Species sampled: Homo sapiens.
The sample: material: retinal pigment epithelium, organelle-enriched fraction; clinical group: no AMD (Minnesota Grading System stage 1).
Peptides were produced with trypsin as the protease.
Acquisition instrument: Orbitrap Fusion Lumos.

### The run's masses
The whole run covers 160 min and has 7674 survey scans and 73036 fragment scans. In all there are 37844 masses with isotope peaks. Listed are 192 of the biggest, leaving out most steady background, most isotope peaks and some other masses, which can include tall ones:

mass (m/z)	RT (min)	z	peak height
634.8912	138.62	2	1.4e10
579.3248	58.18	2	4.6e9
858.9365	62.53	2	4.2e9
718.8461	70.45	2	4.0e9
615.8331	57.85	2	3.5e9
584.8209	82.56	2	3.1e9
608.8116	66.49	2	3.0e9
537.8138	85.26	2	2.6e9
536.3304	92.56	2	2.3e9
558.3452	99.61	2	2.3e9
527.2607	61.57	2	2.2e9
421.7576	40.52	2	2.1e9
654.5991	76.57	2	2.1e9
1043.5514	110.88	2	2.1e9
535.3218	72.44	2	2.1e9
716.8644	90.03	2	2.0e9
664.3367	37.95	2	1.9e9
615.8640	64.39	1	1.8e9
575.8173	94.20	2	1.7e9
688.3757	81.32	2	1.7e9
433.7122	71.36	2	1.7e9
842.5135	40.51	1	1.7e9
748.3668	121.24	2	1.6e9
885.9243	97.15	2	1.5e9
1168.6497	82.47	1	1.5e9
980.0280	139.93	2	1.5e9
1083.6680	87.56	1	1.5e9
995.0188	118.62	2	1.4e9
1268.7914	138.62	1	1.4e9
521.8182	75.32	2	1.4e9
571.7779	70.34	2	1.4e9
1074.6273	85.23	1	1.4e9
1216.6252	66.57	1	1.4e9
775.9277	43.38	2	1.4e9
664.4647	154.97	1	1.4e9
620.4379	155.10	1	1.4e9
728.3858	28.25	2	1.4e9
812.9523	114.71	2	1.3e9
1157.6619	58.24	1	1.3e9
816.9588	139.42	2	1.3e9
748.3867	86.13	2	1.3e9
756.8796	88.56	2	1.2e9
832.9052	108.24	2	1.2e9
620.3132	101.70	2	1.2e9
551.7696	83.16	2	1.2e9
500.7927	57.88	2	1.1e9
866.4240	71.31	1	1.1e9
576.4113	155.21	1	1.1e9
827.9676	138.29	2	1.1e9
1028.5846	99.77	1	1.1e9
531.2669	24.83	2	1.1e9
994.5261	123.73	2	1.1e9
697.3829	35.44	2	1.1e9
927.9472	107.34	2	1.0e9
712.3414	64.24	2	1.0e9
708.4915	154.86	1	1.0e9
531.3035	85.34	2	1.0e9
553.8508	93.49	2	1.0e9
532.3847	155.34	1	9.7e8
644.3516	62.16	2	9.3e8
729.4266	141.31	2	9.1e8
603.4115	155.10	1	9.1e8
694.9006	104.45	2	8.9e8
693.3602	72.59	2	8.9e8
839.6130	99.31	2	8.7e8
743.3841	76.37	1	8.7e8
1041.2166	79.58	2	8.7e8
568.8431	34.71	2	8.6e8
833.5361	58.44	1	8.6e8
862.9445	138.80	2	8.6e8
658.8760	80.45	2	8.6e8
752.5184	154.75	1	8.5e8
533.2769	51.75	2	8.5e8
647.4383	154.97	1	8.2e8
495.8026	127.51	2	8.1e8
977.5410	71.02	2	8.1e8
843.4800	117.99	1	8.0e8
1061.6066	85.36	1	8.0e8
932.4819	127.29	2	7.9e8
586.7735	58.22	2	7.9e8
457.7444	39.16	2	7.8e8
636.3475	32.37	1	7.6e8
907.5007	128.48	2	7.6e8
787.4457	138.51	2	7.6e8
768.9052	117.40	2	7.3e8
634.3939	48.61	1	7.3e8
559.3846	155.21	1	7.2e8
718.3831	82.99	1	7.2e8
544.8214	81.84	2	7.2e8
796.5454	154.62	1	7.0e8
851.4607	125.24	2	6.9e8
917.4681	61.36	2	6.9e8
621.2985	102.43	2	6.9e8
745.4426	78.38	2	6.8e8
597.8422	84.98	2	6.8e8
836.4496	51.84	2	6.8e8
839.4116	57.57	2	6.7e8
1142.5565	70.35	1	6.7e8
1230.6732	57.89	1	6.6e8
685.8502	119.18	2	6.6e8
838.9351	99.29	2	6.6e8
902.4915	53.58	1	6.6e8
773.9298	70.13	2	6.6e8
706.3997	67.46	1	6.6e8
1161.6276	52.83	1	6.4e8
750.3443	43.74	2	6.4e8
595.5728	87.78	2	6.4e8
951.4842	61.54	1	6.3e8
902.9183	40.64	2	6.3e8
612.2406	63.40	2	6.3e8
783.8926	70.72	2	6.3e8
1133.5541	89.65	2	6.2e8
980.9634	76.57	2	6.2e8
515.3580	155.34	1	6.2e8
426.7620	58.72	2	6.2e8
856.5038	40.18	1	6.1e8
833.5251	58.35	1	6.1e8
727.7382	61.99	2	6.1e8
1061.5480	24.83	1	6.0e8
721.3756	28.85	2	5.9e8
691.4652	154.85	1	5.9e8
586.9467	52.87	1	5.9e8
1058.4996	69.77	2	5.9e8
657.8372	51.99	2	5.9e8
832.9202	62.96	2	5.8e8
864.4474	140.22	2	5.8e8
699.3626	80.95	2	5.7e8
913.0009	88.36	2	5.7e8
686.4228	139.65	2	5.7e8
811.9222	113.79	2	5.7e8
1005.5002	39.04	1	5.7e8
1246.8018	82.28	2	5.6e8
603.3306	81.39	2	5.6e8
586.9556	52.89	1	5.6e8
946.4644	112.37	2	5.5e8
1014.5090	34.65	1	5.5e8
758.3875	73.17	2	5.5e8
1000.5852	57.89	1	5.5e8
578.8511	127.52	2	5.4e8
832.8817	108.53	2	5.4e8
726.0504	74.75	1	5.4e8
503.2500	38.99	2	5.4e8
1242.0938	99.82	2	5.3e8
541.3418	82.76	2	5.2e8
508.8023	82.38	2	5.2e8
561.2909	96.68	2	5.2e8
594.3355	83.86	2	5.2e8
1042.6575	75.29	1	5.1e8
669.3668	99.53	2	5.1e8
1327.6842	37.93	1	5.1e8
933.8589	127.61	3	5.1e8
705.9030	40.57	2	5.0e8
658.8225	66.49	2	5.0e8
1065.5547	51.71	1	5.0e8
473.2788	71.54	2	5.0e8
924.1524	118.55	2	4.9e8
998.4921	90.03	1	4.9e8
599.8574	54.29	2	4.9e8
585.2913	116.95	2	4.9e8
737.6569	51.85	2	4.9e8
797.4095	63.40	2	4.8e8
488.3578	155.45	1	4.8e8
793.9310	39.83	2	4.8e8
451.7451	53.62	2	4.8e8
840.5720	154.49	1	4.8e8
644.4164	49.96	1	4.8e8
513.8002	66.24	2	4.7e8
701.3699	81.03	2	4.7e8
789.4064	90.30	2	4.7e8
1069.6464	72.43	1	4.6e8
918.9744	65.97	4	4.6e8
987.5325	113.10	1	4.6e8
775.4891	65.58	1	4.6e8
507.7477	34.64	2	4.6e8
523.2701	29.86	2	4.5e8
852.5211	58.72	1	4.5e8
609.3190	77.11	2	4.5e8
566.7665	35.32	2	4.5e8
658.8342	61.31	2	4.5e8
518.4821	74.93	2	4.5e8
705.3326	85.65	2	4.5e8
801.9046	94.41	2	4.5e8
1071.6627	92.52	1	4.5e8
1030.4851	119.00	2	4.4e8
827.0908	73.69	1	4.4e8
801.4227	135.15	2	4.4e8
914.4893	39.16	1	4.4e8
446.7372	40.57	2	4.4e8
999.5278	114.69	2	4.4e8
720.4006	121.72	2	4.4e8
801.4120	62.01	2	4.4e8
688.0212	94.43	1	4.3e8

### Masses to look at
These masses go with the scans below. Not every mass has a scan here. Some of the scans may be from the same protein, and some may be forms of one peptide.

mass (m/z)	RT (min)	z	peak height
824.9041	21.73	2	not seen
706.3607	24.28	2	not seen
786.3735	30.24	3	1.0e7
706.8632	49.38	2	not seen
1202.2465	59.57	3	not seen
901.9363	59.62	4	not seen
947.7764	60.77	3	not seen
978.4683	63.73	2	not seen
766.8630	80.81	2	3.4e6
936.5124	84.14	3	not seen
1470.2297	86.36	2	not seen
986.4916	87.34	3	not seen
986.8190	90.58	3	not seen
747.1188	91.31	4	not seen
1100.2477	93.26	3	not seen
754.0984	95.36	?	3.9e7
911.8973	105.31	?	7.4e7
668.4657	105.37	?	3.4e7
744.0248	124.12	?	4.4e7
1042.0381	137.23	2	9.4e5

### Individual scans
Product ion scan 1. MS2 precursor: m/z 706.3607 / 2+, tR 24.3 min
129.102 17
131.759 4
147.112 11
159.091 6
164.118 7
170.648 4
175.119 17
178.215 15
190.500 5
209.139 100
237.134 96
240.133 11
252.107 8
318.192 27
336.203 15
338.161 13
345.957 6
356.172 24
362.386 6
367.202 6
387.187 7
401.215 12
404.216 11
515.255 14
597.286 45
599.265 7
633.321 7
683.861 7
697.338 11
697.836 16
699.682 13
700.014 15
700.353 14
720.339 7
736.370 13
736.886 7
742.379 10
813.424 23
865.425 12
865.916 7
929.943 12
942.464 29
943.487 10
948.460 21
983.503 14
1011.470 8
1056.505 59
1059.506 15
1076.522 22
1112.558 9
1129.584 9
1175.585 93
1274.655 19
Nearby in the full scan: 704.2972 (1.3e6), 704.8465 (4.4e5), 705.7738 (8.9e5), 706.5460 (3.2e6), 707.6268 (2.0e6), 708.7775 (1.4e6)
Marked peaks: 129.102 y1-H2O, 147.112 y1, 209.139 a2, 237.134 b2, 318.192 b3-H2O, 336.203 b3, 387.187 y3-NH3, 404.216 y3, 633.321 y5, 948.460 y8, 1059.506 y9-NH3, 1076.522 y9, 1175.585 y10, 1274.655 y11
Peptide candidates:
1. HVVQS(fo)ISTQQEK 70%
2. HVVQSIS(fo)TQQEK 20%
3. none of these 10%
Same sequence; the site is what is uncertain.

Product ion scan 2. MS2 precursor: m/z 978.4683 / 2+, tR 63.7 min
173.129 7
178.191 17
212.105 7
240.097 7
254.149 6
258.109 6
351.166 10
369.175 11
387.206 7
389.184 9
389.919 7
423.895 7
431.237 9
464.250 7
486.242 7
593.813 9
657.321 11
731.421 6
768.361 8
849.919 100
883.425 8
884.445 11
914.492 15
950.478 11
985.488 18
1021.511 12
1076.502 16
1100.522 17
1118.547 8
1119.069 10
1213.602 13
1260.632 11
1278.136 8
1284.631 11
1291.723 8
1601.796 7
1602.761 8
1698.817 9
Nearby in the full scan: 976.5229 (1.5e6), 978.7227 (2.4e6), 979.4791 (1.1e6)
Marked peaks: 240.097 b2-H2O, 258.109 b2, 389.184 internal-PGYA, 657.321 y6, 768.361 y7-NH3, 849.919 y16++, 884.445 y8, 985.488 y9, 1100.522 y10, 1213.602 y11, 1284.631 y12, 1601.796 y15, 1698.817 y16
Peptide candidates:
1. EQPPGYAIDTVQVN(-nh3)GQEK 20%
2. EQPPGYAIDTVQVNGQ(-nh3)EK 15%
3. none of these 65%
Same sequence; the site is what is uncertain.

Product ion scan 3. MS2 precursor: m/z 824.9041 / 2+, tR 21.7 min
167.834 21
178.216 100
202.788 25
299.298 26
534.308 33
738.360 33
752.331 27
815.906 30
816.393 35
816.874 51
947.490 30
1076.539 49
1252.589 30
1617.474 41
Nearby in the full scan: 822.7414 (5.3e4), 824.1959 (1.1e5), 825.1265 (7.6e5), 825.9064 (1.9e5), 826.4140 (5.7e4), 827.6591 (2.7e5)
Marked peaks: 534.308 y4, 815.906 p-H2O++, 816.393 p-NH3++, 947.490 y8, 1076.539 y9
Peptide candidates:
1. TNNDKEVNAEHHIK 60%
2. none of these 40%

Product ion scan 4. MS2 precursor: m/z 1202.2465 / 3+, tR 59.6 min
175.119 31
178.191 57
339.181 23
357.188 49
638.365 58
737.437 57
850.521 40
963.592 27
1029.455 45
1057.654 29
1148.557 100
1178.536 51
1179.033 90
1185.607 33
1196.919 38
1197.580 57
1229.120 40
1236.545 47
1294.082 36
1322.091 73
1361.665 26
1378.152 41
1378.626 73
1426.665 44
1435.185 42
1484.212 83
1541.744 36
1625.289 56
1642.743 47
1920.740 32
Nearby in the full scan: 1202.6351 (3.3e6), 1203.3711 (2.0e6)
Marked peaks: 175.119 y1, 339.181 b3-H2O, 357.188 b3, 638.365 b6, 737.437 b7, 850.521 b8, 963.592 b9, 1029.455 y18++, 1148.557 y11, 1178.536 y21++, 1179.033 y21++ isotope, 1229.120 b22++, 1484.212 y27++, 1642.743 y15
Peptide candidates:
1. KNNPAIVIIGNN(deam)GQIHYDHQNDGASQALASC(cam)QR 85%
2. none of these 15%

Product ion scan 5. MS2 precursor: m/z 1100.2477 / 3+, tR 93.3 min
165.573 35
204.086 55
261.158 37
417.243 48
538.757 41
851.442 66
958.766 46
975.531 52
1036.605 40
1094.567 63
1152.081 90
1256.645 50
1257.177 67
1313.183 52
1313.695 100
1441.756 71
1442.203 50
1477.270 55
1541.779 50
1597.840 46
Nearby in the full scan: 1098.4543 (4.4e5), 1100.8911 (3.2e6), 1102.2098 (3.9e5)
Marked peaks: 417.243 y4, 851.442 b14++, 975.531 b8, 1094.567 p-NH3+++, 1256.645 b22++, 1313.183 b23++, 1313.695 b23++ isotope, 1441.756 b25++, 1477.270 b26++, 1597.840 y15
Peptide candidates:
1. RTPLQHELPAWSERPPTFGTPLLQEAQAK 60%
2. none of these 40%

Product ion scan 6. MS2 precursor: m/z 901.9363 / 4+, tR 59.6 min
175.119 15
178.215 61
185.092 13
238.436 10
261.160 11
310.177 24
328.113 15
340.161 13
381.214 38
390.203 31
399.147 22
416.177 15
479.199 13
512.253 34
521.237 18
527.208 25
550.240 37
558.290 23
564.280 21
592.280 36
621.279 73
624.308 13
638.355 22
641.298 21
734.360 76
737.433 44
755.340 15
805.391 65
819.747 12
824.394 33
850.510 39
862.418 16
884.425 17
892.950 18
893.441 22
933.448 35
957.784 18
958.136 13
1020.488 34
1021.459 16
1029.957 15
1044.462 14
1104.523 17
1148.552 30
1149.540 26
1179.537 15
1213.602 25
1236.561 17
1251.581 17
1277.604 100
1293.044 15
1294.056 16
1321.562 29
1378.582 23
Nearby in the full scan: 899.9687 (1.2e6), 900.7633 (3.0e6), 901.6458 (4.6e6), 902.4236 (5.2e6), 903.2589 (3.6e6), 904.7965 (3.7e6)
Marked peaks: 175.119 y1, 340.161 b3-NH3, 550.240 y4, 621.279 y5, 638.355 b6, 734.360 y6, 737.433 b7, 805.391 y7, 819.747 b22+++, 850.510 b8, 862.418 b24+++, 933.448 y8, 957.784 b27+++, 1020.488 y9, 1148.552 y11, 1293.044 y23++, 1321.562 y24++
Peptide candidates:
1. KNNPAIVIIGNN(deam)GQIHYDHQNDGASQALASC(cam)QR 45%
2. KNNPAIVIIGNNGQIHYDHQN(deam)DGASQALASC(cam)QR 25%
3. KNNPAIVIIGN(deam)NGQIHYDHQNDGASQALASC(cam)QR 10%
4. none of these 20%
Same sequence; the site is what is uncertain.

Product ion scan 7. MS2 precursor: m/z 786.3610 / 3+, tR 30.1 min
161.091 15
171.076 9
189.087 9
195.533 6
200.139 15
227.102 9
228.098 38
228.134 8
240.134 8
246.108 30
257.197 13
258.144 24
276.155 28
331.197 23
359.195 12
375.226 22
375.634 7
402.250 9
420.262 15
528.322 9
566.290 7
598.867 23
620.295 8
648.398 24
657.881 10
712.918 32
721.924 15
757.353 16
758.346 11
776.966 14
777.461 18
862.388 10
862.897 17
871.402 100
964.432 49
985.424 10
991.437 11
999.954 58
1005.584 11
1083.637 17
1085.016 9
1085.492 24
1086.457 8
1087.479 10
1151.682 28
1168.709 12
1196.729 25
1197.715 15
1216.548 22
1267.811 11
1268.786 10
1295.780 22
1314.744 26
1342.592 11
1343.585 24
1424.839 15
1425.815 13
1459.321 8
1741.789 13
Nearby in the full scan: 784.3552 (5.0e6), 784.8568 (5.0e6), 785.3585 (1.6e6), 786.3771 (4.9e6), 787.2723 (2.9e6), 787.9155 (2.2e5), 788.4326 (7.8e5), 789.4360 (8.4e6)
Marked peaks: 161.091 a2, 171.076 b2-H2O, 189.087 b2, 227.102 internal-EP, 228.098 b3-H2O, 246.108 b3, 258.144 y2-H2O, 276.155 y2, 331.197 a4, 359.195 b4, 620.295 y5, 757.353 y6, 758.346 y13++, 862.388 y15-H2O++, 862.897 y15-NH3++, 871.402 y15++, 964.432 y17++, 991.437 y18-NH3++, 999.954 y18++, 1085.016 y20++, 1216.548 y10, 1741.789 y15
Peptide candidates:
1. TSGLAGEPEGELSKEDHENTEK 90%

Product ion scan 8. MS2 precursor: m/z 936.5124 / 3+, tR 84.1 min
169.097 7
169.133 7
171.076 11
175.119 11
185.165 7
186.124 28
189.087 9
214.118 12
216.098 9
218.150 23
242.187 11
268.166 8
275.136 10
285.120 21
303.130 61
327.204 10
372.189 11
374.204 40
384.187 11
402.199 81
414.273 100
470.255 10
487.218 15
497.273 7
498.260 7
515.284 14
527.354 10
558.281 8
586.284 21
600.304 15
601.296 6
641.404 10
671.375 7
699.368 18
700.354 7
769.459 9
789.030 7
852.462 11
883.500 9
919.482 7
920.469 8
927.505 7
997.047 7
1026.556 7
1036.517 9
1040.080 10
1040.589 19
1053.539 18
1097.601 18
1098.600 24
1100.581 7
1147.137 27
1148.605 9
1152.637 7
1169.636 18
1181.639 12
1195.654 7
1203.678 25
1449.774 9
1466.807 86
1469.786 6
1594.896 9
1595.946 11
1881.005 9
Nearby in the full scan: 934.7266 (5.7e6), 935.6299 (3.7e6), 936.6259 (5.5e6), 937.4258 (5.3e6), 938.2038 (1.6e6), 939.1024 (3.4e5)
Marked peaks: 175.119 y1, 372.189 b4, 700.354 b8, 769.459 y6, 927.505 y17++, 1097.601 y20++
Peptide candidates:
1. AVNSAGISRPSRVSDAVAALDPLDLRR via the M+1 peak 60%
2. none of these 40%

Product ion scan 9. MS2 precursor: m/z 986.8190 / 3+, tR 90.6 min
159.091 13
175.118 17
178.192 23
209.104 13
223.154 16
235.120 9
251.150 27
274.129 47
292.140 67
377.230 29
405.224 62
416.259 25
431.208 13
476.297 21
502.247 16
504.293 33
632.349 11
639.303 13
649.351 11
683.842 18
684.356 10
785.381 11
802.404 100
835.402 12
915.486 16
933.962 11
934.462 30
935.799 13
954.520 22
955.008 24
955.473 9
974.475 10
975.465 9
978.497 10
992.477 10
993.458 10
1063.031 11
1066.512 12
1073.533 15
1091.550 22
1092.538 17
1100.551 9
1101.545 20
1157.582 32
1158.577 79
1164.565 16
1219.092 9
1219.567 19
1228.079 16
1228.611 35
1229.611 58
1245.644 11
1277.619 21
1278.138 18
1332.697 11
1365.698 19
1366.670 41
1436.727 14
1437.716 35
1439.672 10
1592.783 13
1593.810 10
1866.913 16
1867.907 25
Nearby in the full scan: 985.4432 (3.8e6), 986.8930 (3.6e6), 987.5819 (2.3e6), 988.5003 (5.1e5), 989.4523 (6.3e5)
Marked peaks: 159.091 Imm-W, 175.118 y1, 209.104 internal-AH, 223.154 internal-HL-CO, 235.120 internal-PH, 251.150 internal-HL, 274.129 b3-H2O, 292.140 b3, 377.230 a4, 405.224 b4, 416.259 y3, 431.208 internal-PFW, 476.297 a5, 502.247 internal-PFWA, 504.293 b5, 632.349 b6, 639.303 internal-PFWAH, 683.842 y13++, 785.381 y7-NH3, 802.404 y7, 915.486 y8, 934.462 y17++, 974.475 b10-H2O, 975.465 b10-NH3, 992.477 b10, 1063.031 y20++, 1073.533 b11-H2O, 1091.550 b11, 1101.545 y10, 1158.577 y11, 1219.092 y23-H2O++, 1219.567 y23-NH3++, 1228.079 y23++, 1229.611 y12, 1277.619 y24++, 1366.670 y13, 1437.716 y14, 1592.783 b15, 1867.907 y17
Peptide candidates:
1. GPHLVQSDGTVPFWAHAGN(deam)AIPSSDQIR 90%

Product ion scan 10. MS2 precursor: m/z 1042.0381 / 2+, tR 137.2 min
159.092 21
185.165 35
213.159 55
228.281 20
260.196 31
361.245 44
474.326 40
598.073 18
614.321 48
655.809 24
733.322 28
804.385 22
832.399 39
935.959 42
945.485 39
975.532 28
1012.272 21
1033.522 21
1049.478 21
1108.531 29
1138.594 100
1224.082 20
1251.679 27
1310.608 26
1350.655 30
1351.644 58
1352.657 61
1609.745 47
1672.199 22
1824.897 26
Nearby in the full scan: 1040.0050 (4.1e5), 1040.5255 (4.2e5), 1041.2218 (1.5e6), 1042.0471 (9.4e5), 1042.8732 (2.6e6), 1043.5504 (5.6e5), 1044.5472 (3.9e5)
Marked peaks: 185.165 a2, 213.159 b2, 260.196 y2, 361.245 y3, 474.326 y4, 655.809 b11++, 832.399 b7, 935.959 y16++, 945.485 b8, 975.532 y9, 1033.522 p-NH3++, 1108.531 b9, 1138.594 y10, 1251.679 y11, 1310.608 b11, 1609.745 b14
Peptide candidates:
1. VLYFGDHIYSDLADLTLK 90%

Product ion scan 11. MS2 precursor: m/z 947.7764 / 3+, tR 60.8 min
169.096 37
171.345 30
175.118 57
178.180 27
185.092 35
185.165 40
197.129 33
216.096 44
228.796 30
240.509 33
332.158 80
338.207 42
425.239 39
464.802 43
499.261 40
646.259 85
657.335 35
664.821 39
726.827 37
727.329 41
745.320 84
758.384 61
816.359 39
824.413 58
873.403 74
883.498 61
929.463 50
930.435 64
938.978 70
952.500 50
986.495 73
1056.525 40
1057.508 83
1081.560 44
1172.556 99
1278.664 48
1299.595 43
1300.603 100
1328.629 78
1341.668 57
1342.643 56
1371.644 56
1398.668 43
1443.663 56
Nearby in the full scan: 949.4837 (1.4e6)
Marked peaks: 332.158 b3-H2O, 499.261 y4, 657.335 y6, 664.821 y13++, 758.384 y7, 873.403 y8, 986.495 y9, 1056.525 b9, 1057.508 y10, 1172.556 y11, 1299.595 b12, 1328.629 y13, 1398.668 b13, 1443.663 y14
Peptide candidates:
1. YSVLQQHAEAN(deam)GVDGVDALDTASHTNK 75%
2. YSVLQQ(deam)HAEANGVDGVDALDTASHTNK 5%
3. YSVLQ(deam)QHAEANGVDGVDALDTASHTNK 5%
Same sequence; the site is what is uncertain.

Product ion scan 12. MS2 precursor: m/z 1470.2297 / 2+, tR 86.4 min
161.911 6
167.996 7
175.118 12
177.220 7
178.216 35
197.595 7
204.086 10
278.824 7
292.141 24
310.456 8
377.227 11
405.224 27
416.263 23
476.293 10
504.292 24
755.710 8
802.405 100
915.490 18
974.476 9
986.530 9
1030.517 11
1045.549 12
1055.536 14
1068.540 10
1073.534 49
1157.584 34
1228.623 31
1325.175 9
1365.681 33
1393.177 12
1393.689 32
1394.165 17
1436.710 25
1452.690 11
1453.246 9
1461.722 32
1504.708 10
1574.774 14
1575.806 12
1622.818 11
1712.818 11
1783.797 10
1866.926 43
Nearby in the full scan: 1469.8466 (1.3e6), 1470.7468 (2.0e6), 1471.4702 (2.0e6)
Against scan 9, the neutral mass is about 18.99 Da lighter. Shared peaks include that scan's b3, b4, b5, y1, y3, y7 and y8.
Marked peaks: 175.118 y1, 292.141 b3, 377.227 a4, 405.224 b4, 416.263 y3, 504.292 b5, 802.405 y7, 915.490 y8, 974.476 b10, 986.530 y9, 1045.549 a11, 1055.536 b11-H2O, 1073.534 b11, 1157.584 y11, 1228.623 y12, 1365.681 y13, 1393.177 y26++, 1393.689 y26++ isotope, 1436.710 y14, 1461.722 p-NH3++, 1574.774 b15, 1622.818 y15, 1866.926 y17
Peptide candidates:
1. GPHLVQSD(-h2o)GTVPFWAHAGNAIPSSDQIR 50%
2. GPHLVQSDGT(-h2o)VPFWAHAGNAIPSSDQIR 20%
3. GPHLVQS(-h2o)DGTVPFWAHAGNAIPSSDQIR 15%
Same sequence; the site is what is uncertain.

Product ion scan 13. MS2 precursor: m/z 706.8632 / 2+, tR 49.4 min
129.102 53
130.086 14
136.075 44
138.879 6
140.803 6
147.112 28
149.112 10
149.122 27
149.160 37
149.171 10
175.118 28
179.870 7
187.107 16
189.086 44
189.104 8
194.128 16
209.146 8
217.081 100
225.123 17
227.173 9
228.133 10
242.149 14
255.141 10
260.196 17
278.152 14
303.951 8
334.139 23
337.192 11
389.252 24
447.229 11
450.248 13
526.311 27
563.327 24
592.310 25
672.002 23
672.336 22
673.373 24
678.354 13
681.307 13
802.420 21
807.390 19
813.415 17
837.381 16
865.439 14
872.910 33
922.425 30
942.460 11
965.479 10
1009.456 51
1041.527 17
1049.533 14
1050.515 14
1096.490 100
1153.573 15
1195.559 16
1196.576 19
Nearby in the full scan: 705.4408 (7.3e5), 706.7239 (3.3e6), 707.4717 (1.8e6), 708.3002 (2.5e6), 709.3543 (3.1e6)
Marked peaks: no assignments
Peptide candidates: not identified

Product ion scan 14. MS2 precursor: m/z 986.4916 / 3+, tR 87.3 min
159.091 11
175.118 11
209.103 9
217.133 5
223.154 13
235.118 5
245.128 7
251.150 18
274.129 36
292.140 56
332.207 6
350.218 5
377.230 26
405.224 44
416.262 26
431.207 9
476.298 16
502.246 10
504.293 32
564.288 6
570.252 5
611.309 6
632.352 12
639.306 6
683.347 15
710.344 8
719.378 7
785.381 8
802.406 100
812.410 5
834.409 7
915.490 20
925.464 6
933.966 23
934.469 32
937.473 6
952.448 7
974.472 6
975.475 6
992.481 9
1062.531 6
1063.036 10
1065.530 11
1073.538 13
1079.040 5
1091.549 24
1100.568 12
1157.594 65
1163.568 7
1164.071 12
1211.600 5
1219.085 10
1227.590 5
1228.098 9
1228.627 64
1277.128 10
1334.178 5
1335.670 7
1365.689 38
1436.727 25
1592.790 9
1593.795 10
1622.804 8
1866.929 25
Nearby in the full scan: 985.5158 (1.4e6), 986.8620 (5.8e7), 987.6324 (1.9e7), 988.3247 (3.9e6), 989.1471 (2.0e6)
Compared with scan 9, the neutral mass is about 0.98 Da lighter. Recurring here: that scan's b6, b10, b11, b15, y1, y3, y7 and y8. Shifted by that mass, divided by the ion's charge: that scan's y10 to 1100.568, y11 to 1157.594, y12 to 1228.627, y13 to 1365.689, y13++ to 683.347.
Marked peaks: 159.091 Imm-W, 175.118 y1, 209.103 internal-AH, 217.133 internal-PF-CO, 223.154 internal-HL-CO, 235.118 internal-PH, 245.128 internal-PF, 251.150 internal-HL, 274.129 b3-H2O, 292.140 b3, 350.218 internal-HLV, 377.230 a4, 405.224 b4, 416.262 y3, 431.207 internal-PFW, 476.298 a5, 502.246 internal-PFWA, 504.293 b5, 632.352 b6, 639.306 internal-PFWAH, 683.347 y13++, 710.344 internal-PFWAHA, 719.378 b7, 785.381 y7-NH3, 802.406 y7, 834.409 b8, 915.490 y8, 933.966 y17++, 934.469 y17++ isotope, 974.472 b10-H2O, 975.475 b10-H2O isotope, 992.481 b10, 1062.531 y20++, 1063.036 y20++ isotope, 1073.538 b11-H2O, 1091.549 b11, 1100.568 y10, 1157.594 y11, 1163.568 y22++, 1164.071 y22++ isotope, 1211.600 y12-NH3, 1219.085 y23-NH3++, 1227.590 y23++, 1228.098 y23++ isotope, 1228.627 y12, 1277.128 y24++, 1335.670 b13, 1365.689 y13, 1436.727 y14, 1592.790 b15, 1593.795 b15 isotope, 1622.804 y15, 1866.929 y17
Peptide candidates:
1. GPHLVQSDGTVPFWAHAGNAIPSSDQIR 99%

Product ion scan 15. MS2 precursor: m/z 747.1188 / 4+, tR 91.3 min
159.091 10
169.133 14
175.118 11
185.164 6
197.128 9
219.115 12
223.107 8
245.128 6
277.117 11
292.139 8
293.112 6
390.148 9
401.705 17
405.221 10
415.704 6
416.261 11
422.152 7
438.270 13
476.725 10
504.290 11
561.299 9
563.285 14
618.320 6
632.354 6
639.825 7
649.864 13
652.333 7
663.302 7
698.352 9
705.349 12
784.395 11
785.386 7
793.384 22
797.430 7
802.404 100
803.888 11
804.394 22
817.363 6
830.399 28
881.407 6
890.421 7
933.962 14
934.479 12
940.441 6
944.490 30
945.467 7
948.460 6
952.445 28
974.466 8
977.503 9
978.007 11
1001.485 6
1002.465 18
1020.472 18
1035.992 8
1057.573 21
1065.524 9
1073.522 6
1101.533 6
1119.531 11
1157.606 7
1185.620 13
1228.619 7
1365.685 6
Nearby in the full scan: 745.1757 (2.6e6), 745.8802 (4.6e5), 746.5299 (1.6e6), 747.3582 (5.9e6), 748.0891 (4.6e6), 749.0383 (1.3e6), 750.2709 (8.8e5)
Relative to scan 14, the neutral mass is about 27.99 Da heavier. Shared peaks include that scan's b5, b6, y1, y3, y7, y12, y13 and y17++. Shifted by that mass: scan 14's b10 to 1020.472, b11 to 1119.531.
Marked peaks: 159.091 Imm-W, 169.133 internal-VP-CO, 175.118 y1, 197.128 internal-VP, 245.128 internal-PF, 292.139 b3, 401.705 y7++, 405.221 b4, 416.261 y3, 504.290 b5, 618.320 y5, 632.354 b6, 705.349 y6, 784.395 y7-H2O, 785.386 y22+++, 802.404 y7, 933.962 y17++, 1002.465 b10-H2O, 1020.472 b10, 1035.992 b20++, 1101.533 b11-H2O, 1119.531 b11, 1228.619 y12, 1365.685 y13
Peptide candidates:
1. GPHLVQS(fo)DGTVPFWAHAGNAIPSSDQIR 60%
2. GPHLVQSDGT(fo)VPFWAHAGNAIPSSDQIR 25%
3. none of these 15%
Same sequence; the site is what is uncertain.

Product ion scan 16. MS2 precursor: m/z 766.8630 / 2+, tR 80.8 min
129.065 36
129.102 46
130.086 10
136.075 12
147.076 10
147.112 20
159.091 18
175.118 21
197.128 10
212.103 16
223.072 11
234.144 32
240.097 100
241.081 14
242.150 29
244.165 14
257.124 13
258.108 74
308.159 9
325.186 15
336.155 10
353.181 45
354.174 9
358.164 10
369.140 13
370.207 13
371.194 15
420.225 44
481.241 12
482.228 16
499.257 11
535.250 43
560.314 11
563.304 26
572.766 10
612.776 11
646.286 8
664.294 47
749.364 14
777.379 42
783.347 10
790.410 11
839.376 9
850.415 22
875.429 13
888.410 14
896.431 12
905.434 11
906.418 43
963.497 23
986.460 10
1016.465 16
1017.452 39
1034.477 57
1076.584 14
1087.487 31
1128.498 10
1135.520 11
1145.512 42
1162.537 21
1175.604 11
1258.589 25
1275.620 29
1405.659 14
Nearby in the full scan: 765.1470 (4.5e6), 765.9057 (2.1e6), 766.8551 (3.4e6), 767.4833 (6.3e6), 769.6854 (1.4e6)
Marked peaks: 129.102 y1-H2O, 130.086 y1-NH3, 147.112 y1, 159.091 Imm-W, 234.144 y2, 240.097 b2-H2O, 241.081 b2-NH3, 242.150 internal-QL, 257.124 internal-QQ, 258.108 b2, 353.181 b3-H2O, 370.207 internal-QLQ, 371.194 b3, 420.225 y3, 481.241 b4-H2O, 482.228 b4-NH3, 535.250 y4, 572.766 y9-H2O++, 646.286 y5-H2O, 664.294 y5, 777.379 y6, 888.410 y7-H2O, 906.418 y7, 1016.465 y8-H2O, 1017.452 y8-NH3, 1034.477 y8, 1145.512 y9-NH3, 1162.537 y9, 1258.589 y10-NH3, 1275.620 y10
Peptide candidates:
1. EQLQQEIEDWSK 99%

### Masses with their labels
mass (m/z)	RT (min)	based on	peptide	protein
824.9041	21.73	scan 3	TNNDKEVNAEHHIK (uncertain)	MIA3, if the peptide is right
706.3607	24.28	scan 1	HVVQS(fo)ISTQQEK (site uncertain)	ATP5PB
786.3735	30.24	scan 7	TSGLAGEPEGELSKEDHENTEK	MIA3
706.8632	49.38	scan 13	unknown	-
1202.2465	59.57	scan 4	KNNPAIVIIGNN(deam)GQIHYDHQNDGASQALASC(cam)QR	LMAN1
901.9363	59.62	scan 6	KNNPAIVIIGNN(deam)GQIHYDHQNDGASQALASC(cam)QR (only a guess)	LMAN1, if the peptide is right
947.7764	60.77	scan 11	YSVLQQHAEAN(deam)GVDGVDALDTASHTNK (site uncertain)	SORT1
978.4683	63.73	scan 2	EQPPGYAIDTVQVN(-nh3)GQEK (only a guess)	RHOT2, if the peptide is right
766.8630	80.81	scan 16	EQLQQEIEDWSK	MIA3
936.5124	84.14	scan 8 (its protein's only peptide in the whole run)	AVNSAGISRPSRVSDAVAALDPLDLRR via the M+1 peak (uncertain)	MYOM2, if the peptide is right (rests on one peptide)
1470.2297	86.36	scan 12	GPHLVQSD(-h2o)GTVPFWAHAGNAIPSSDQIR (site uncertain)	LMAN1
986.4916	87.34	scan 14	GPHLVQSDGTVPFWAHAGNAIPSSDQIR	LMAN1
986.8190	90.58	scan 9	GPHLVQSDGTVPFWAHAGN(deam)AIPSSDQIR	LMAN1
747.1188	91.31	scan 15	GPHLVQS(fo)DGTVPFWAHAGNAIPSSDQIR (site uncertain)	LMAN1
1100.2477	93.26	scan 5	RTPLQHELPAWSERPPTFGTPLLQEAQAK (uncertain)	NT5DC3, if the peptide is right
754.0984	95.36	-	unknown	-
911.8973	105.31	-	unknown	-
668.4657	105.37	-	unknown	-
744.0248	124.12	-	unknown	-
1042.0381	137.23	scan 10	VLYFGDHIYSDLADLTLK	NT5DC3

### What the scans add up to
- Scans 4, 9, 12, 14 and 15: 2 peptides of Protein ERGIC-53 (LMAN1, P49257). These scans cover residues 54-81 and 160-192 of its 510 residues. Scan 6 may belong here too.
- Scans 7 and 16: 2 peptides of Transport and Golgi organization protein 1 homolog (MIA3, Q5JRA6). These scans cover residues 864-885 and 1361-1372 of its 1907 residues. Scan 3 may belong here too.